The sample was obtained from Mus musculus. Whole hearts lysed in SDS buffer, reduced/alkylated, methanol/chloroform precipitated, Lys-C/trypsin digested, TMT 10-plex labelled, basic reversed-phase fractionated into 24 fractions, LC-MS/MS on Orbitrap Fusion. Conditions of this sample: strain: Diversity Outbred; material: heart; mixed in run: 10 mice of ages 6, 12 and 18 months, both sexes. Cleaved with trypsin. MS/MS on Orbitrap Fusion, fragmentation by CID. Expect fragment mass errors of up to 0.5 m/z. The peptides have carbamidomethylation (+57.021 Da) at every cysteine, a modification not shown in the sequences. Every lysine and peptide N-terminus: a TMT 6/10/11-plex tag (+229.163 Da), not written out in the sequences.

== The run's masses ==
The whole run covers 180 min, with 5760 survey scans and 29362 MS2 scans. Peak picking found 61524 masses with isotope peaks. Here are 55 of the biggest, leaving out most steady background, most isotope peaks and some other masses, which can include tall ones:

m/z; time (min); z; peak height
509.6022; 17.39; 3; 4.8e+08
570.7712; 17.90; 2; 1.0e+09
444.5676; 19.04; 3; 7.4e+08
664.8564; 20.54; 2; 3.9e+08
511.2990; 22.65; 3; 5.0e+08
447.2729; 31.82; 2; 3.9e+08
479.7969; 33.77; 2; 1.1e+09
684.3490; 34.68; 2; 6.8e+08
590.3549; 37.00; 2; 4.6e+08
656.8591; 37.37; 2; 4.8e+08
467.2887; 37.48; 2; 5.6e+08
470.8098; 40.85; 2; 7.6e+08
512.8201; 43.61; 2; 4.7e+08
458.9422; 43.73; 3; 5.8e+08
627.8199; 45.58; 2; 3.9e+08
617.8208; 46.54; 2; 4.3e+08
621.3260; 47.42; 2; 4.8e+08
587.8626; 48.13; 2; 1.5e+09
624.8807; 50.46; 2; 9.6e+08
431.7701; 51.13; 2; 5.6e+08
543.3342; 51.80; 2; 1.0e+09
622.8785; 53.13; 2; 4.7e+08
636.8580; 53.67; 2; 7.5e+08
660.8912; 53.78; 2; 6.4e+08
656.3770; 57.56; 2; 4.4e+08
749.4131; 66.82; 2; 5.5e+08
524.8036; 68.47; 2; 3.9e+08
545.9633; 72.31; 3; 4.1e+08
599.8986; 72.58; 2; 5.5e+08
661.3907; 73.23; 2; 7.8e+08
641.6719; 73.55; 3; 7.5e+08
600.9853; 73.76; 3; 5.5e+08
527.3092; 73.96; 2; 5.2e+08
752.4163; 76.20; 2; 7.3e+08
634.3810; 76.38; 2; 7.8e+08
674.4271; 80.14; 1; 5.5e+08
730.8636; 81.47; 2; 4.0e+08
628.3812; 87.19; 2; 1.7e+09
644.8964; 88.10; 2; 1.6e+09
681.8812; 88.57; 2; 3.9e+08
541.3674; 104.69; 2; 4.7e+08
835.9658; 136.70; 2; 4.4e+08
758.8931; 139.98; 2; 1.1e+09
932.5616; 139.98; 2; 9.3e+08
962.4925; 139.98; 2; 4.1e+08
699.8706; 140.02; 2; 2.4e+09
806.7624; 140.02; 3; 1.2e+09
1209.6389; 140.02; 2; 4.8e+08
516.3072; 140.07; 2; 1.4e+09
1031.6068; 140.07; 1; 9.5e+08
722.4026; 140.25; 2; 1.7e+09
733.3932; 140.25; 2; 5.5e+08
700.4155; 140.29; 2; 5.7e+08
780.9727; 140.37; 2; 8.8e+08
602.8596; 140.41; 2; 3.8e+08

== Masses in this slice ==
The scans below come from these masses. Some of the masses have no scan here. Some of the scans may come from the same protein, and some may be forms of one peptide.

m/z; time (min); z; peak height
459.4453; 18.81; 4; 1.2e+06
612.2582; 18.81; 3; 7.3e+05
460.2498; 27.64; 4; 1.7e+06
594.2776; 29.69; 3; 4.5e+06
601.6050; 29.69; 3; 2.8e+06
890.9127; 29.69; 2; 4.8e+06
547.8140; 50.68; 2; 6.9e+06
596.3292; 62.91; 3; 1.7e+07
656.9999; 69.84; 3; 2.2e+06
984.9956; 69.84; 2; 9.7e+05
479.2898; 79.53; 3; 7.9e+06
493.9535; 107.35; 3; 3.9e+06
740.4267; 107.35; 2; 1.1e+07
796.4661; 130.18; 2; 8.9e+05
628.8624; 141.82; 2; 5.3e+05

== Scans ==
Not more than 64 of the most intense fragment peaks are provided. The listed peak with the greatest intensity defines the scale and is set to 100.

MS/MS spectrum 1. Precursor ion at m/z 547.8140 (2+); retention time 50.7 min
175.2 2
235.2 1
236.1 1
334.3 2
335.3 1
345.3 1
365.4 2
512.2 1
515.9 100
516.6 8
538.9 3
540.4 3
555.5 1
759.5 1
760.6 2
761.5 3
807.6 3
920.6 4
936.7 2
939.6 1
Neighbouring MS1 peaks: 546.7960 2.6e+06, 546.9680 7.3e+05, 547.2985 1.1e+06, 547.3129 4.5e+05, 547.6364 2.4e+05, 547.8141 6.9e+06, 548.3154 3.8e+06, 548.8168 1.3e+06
Fragment assignments: 175.2 = y1 | 540.4 = b2 | 807.6 = b5 | 920.6 = b6 | 365.4 = a1 | 538.9 = prec-18^2
Putative peptide: YM[Oxidation]PGLLR
Confidence in the match: highly likely, 90%
Source protein: Ryanodine receptor 2 (Ryr2, E9Q401)

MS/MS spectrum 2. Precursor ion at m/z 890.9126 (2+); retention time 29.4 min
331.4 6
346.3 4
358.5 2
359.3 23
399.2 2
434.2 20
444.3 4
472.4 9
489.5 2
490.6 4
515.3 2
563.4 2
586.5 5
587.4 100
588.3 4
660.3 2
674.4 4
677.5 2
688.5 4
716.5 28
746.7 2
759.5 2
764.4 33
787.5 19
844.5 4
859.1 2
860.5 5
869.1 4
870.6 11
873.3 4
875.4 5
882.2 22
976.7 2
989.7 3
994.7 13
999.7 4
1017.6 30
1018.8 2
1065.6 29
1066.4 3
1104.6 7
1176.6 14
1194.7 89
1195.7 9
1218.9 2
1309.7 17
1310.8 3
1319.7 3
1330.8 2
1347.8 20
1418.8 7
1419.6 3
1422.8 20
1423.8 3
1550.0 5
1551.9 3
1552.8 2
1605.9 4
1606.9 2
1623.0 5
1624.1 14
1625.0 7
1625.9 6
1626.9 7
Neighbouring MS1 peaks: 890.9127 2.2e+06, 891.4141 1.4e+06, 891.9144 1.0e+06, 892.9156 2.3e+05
Fragment assignments: 434.2 = y4 | 563.4 = y5 | 677.5 = y6 | 764.4 = y7 | 994.7 = y9 | 1065.6 = y10 | 1194.7 = y11 | 1309.7 = y12 | 1422.8 = y13 | 359.3 = b1 | 472.4 = b2 | 587.4 = b3 | 716.5 = b4 | 787.5 = b5 | 1017.6 = b7 | 1104.6 = b8 | 1347.8 = b10 | 1418.8 = b11 | 1550.0 = b12 | 346.3 = y3-17 | 660.3 = y6-17 | 875.4 = y8-18 | 1176.6 = y11-18 | 870.6 = b6-18 | 999.7 = b7-18 | 1330.8 = b10-17 | 331.4 = a1 | 444.3 = a2 | 688.5 = a4 | 759.5 = a5 | 860.5 = a6 | 1319.7 = a10 | 882.2 = prec-18^2 | 588.3 = b3 isotope | 1018.8 = b7 isotope | 1066.4 = y10 isotope | 1195.7 = y11 isotope | 1310.8 = y12 isotope | 1423.8 = y13 isotope
Putative peptide: ELDEATESNEAMGR
Confidence in the match: almost certain, 99%
Source protein: Myosin-11 (Myh11, O08638)

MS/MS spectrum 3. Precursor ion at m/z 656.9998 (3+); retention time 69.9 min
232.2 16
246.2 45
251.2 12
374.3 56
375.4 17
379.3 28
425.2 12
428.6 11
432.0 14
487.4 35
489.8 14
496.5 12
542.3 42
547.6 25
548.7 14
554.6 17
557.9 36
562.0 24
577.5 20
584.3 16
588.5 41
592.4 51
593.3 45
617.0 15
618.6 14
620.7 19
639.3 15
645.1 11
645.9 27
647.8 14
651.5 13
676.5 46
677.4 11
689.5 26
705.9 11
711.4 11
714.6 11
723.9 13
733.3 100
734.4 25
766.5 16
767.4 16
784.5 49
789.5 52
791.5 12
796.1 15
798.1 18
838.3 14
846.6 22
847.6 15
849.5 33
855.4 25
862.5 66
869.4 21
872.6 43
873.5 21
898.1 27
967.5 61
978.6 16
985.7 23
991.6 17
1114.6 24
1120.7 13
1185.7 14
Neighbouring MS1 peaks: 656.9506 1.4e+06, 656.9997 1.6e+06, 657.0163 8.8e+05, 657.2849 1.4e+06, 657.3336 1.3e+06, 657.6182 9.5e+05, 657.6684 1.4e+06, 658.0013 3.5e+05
Fragment assignments: 246.2 = y2 | 374.3 = y3 | 487.4 = y4 | 588.5 = y5 | 689.5 = y6 | 849.5 = y7 | 425.2 = y7^2 | 978.6 = y8 | 489.8 = y8^2 | 554.6 = y9^2 | 577.5 = b3 | 676.5 = b4 | 791.5 = b5 | 991.6 = b7 | 496.5 = b7^2 | 1120.7 = b8 | 898.1 = b14^2 | 789.5 = b12-18^2 | 862.5 = b13^2 or b6 | 375.4 = y3 isotope | 677.4 = b4 isotope
Putative peptide: LYAVN[Deamidated]AEECTTLQAR
Confidence in the match: highly likely, 95%
Source protein: Enoyl-CoA delta isomerase 2 (Eci2, Q9WUR2)

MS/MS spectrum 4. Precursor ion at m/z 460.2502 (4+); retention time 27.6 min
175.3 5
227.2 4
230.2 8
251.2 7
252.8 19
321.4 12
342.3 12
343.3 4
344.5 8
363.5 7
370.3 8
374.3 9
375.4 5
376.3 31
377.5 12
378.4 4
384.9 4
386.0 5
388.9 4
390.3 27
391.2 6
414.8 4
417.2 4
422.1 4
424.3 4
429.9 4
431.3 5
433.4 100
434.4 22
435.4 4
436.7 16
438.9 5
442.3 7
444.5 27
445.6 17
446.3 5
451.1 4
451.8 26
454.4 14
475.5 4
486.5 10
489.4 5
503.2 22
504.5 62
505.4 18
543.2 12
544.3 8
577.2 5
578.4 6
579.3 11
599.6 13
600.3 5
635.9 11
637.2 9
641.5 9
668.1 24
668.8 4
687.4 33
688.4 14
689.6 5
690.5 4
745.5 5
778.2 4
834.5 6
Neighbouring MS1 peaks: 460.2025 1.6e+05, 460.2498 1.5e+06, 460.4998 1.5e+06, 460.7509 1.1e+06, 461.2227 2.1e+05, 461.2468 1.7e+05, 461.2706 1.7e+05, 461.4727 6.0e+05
Fragment assignments: 376.3 = y1 | 433.4 = y2 | 504.5 = y3 | 252.8 = y3^2 | 641.5 = y4 | 321.4 = y4^2 | 503.2 = y7^2 | 390.3 = b1 | 687.4 = b4 | 834.5 = b5 | 486.5 = b6^2 | 543.2 = b7^2 | 599.6 = b8^2 | 668.1 = b9^2 | 391.2 = b1 isotope | 505.4 = y3 isotope | 688.4 = b4 isotope
Putative peptide: CAPEM[Oxidation]HLIHAGK
Confidence in the match: almost certain, 99%
Source protein: Ryanodine receptor 2 (Ryr2, E9Q401)

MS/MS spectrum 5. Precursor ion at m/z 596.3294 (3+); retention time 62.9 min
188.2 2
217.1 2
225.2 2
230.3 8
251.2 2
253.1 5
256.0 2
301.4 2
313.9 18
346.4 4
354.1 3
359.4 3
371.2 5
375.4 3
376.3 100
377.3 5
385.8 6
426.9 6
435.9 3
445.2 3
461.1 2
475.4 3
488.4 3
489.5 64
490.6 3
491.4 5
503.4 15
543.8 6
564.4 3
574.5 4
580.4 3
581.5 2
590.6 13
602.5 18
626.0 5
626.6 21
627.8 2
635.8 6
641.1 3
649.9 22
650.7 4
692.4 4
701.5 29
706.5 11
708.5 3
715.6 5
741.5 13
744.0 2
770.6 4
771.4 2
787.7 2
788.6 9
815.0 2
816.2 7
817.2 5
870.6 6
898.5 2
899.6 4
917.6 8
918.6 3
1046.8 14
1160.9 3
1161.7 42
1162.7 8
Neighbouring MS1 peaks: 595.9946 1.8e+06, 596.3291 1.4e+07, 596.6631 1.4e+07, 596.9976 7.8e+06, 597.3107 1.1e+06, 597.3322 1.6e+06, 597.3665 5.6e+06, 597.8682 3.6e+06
Fragment assignments: 376.3 = y1 | 489.5 = y2 | 626.6 = y3 | 313.9 = y3^2 | 741.5 = y4 | 870.6 = y5 | 435.9 = y5^2 | 708.5 = y10^2 | 744.0 = y11^2 | 301.4 = b1 | 503.4 = b3 | 602.5 = b4 | 701.5 = b5 | 788.6 = b6 | 917.6 = b7 | 1046.8 = b8 | 1161.7 = b9 | 649.9 = b10^2 | 706.5 = b11^2 | 359.4 = y1-17 | 770.6 = b6-18 | 899.6 = b7-18 | 475.4 = a3 | 574.5 = a4 | 590.6 = prec-18^3 | 377.3 = y1 isotope | 490.6 = y2 isotope | 627.8 = y3 isotope | 771.4 = b6-18 isotope | 918.6 = b7 isotope | 1162.7 = b9 isotope
Putative peptide: AAMVVSEEDHLK
Confidence in the match: almost certain, 99%
Source protein: Ryanodine receptor 2 (Ryr2, E9Q401)

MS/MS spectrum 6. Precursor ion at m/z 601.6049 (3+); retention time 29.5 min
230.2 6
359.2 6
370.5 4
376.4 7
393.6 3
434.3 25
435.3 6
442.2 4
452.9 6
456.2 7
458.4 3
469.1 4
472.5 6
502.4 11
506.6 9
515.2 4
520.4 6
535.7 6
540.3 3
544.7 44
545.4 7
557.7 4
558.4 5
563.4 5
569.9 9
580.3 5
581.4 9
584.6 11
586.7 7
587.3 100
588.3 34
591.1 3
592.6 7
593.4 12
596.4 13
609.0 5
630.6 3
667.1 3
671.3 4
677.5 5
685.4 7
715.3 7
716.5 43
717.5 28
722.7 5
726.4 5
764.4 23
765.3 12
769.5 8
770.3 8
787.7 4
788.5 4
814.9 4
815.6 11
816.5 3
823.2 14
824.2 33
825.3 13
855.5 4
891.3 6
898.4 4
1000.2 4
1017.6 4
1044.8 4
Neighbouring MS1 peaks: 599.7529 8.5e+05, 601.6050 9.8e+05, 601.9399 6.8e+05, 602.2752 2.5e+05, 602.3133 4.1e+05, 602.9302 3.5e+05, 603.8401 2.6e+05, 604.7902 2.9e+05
Fragment assignments: no ion series assigned
Putative peptide: unknown

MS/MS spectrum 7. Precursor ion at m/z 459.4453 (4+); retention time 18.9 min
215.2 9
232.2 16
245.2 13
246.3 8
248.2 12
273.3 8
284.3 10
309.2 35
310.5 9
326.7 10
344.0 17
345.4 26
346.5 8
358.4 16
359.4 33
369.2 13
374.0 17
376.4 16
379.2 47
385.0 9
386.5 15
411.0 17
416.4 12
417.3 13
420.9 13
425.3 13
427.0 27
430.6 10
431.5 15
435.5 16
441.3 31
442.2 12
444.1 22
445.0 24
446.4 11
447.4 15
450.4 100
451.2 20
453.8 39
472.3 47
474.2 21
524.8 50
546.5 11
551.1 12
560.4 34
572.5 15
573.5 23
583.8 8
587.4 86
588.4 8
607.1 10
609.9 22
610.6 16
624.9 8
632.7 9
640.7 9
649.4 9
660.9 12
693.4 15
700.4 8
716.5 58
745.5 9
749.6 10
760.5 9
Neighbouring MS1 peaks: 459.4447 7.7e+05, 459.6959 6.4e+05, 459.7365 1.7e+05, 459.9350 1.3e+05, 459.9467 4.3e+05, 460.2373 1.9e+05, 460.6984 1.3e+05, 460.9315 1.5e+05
Relative to scan 2, the neutral mass is about 53.94 Da heavier. The peaks in common include scan 2's b1, b2, b3 and b4.
Fragment assignments: 232.2 = y2 | 379.2 = y3 | 450.4 = y4 | 309.2 = y5^2 | 474.2 = y8^2 | 524.8 = y9^2 | 560.4 = y10^2 | 624.9 = y11^2 | 359.4 = b1 | 472.3 = b2 | 587.4 = b3 | 716.5 = b4 | 609.9 = b9^2 | 693.4 = b10^2 | 588.4 = b3 isotope
Putative peptide: ELDEATESNEAM[Oxidation]GR, carrying a calcium ion in place of two protons (+37.947 Da) at an undetermined site
Confidence in the match: highly likely, 90%
Source protein: Myosin-11 (Myh11, O08638)

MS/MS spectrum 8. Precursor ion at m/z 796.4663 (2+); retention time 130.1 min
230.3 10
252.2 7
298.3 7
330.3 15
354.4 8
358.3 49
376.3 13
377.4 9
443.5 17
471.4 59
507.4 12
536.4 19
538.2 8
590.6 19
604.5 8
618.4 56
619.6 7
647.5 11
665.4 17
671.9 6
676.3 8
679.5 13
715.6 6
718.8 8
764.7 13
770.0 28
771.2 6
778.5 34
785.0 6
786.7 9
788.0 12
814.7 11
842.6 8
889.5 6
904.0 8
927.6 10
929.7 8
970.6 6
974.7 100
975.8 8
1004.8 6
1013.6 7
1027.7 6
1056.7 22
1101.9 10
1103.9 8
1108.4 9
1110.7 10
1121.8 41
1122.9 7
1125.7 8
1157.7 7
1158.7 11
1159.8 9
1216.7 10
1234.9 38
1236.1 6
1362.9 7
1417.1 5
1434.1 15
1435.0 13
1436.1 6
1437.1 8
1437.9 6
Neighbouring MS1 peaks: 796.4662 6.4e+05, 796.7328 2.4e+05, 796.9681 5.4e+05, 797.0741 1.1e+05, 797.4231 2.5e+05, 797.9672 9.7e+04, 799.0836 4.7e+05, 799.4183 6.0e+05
Fragment assignments: 376.3 = y1 | 536.4 = y2 | 665.4 = y3 | 778.5 = y4 | 974.7 = y6 | 1121.8 = y7 | 1234.9 = y8 | 358.3 = b1 | 471.4 = b2 | 618.4 = b3 | 715.6 = b4 | 814.7 = b5 | 927.6 = b6 | 1056.7 = b7 | 1216.7 = b8 | 647.5 = y3-18 | 330.3 = a1 | 443.5 = a2 | 590.6 = a3 | 619.6 = b3 isotope | 975.8 = y6 isotope | 1122.9 = y7 isotope
Putative peptide: QIFPVLECK
Confidence in the match: almost certain, 99%
Source protein: ATP-dependent RNA helicase SUPV3L1, mitochondrial (Supv3l1, Q80YD1)

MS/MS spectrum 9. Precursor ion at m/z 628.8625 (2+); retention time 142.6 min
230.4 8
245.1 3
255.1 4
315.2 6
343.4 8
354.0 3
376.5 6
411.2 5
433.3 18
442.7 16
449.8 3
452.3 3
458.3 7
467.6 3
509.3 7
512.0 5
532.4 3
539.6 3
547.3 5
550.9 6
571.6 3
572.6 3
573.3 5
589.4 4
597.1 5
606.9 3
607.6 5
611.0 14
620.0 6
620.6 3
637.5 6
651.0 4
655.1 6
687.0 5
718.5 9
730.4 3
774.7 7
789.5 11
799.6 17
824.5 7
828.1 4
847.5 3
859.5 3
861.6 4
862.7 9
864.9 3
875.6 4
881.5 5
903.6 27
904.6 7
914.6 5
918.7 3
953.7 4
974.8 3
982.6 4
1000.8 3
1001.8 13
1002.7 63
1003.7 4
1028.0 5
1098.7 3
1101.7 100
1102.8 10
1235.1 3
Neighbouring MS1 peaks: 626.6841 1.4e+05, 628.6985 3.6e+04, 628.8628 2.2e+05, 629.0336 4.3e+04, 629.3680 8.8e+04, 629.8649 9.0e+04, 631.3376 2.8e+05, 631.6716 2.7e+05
Fragment assignments: 255.1 = y2 | 799.6 = y7 | 914.6 = y8 | 343.4 = b1 | 458.3 = b2 | 718.5 = b4 | 789.5 = b5 | 903.6 = b6 | 1002.7 = b7 | 1101.7 = b8 | 875.6 = a6 | 620.0 = prec-18^2 | 904.6 = b6 isotope | 1003.7 = b7 isotope | 1102.8 = b8 isotope
Putative peptide: LDLFANVVH
Confidence in the match: almost certain, 99%
Source protein: Isocitrate dehydrogenase [NAD] subunit, mitochondrial (Idh3b, Q91VA7)

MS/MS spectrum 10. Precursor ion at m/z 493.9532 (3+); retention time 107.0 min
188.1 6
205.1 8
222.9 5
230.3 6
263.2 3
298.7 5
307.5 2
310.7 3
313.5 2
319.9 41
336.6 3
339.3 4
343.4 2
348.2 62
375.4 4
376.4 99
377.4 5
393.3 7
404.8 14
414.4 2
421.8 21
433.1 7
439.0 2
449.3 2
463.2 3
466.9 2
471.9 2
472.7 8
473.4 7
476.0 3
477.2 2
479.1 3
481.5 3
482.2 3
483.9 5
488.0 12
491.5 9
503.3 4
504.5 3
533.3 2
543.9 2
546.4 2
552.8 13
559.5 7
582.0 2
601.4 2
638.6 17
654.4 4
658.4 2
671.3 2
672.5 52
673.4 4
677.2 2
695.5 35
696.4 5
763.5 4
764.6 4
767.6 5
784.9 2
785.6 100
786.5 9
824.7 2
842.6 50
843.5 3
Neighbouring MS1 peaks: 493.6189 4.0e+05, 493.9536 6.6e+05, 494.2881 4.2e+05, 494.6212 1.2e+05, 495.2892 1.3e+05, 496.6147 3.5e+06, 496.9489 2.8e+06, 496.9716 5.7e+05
Fragment assignments: 376.4 = y1 | 491.5 = y2 | 638.6 = y3 | 319.9 = y3^2 | 695.5 = y4 | 348.2 = y4^2 | 404.8 = y5^2 | 559.5 = b3 | 672.5 = b4 | 785.6 = b5 | 393.3 = b5^2 | 842.6 = b6 | 421.8 = b6^2 | 552.8 = b8^2 | 473.4 = y2-18 | 767.6 = b5-18 | 488.0 = prec-18^3 | 377.4 = y1 isotope | 673.4 = b4 isotope | 696.4 = y4 isotope | 786.5 = b5 isotope | 843.5 = b6 isotope
Putative peptide: ISELLGM[Oxidation]DK
Confidence in the match: almost certain, 99%
Source protein: Ryanodine receptor 2 (Ryr2, E9Q401)

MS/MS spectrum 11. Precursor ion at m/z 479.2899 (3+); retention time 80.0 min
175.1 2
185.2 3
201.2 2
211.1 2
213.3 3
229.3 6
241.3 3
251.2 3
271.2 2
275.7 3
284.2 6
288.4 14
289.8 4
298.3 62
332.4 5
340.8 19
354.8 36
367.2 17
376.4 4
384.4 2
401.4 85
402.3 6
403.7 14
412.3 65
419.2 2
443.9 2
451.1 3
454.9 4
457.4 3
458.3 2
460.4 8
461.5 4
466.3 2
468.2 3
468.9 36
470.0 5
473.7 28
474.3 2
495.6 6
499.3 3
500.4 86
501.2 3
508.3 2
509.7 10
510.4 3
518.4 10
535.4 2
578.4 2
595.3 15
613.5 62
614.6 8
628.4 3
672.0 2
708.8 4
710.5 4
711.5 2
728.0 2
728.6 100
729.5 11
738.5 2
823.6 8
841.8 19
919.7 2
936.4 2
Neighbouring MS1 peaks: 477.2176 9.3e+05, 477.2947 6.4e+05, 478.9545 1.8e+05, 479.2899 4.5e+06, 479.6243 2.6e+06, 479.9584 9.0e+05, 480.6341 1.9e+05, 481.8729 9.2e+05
Fragment assignments: 175.1 = y1 | 288.4 = y2 | 401.4 = y3 | 500.4 = y4 | 613.5 = y5 | 728.6 = y6 | 841.8 = y7 | 367.2 = b1 | 241.3 = b2^2 | 595.3 = b3 | 298.3 = b3^2 | 354.8 = b4^2 | 412.3 = b5^2 | 468.9 = b6^2 | 518.4 = b7^2 | 509.7 = b7-18^2 or b7-17^2 | 473.7 = prec-18^3 | 402.3 = y3 isotope | 614.6 = y5 isotope | 729.5 = y6 isotope
Putative peptide: HNNLDLVIIR
Confidence in the match: almost certain, 99%
Source protein: Isocitrate dehydrogenase [NAD] subunit, mitochondrial (Idh3b, Q91VA7)

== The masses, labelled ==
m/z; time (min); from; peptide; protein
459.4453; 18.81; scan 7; ELDEATESNEAM[Oxidation]GR, carrying a calcium ion in place of two protons (+37.947 Da) at an undetermined site; Myh11
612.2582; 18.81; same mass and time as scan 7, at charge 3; ELDEATESNEAM[Oxidation]GR plus a calcium ion in place of two protons (+37.947 Da), site not determined; Myh11
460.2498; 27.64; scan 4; CAPEM[Oxidation]HLIHAGK; Ryr2
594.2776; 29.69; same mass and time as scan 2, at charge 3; ELDEATESNEAMGR; Myh11
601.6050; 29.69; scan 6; no label; -
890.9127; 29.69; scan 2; ELDEATESNEAMGR; Myh11
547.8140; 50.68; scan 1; YM[Oxidation]PGLLR; Ryr2
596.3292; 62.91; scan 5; AAMVVSEEDHLK; Ryr2
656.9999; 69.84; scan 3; LYAVN[Deamidated]AEECTTLQAR; Eci2
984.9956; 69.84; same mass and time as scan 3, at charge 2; LYAVN[Deamidated]AEECTTLQAR; Eci2
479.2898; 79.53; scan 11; HNNLDLVIIR; Idh3b
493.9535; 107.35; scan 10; ISELLGM[Oxidation]DK; Ryr2
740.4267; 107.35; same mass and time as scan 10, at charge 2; ISELLGM[Oxidation]DK; Ryr2
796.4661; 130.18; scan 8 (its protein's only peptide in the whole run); QIFPVLECK; Supv3l1 (rests on one peptide)
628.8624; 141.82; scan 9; LDLFANVVH; Idh3b

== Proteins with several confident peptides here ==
- Scans 1, 4, 5 and 10: 4 peptides of Ryanodine receptor 2 (Ryr2, E9Q401). These scans cover residues 1694-1700, 2401-2412, 3329-3340 and 4665-4673 of its 4966 residues.
- Scans 9 and 11: 2 peptides of Isocitrate dehydrogenase [NAD] subunit, mitochondrial (Idh3b, Q91VA7). These scans cover residues 135-143 and 154-163 of its 384 residues.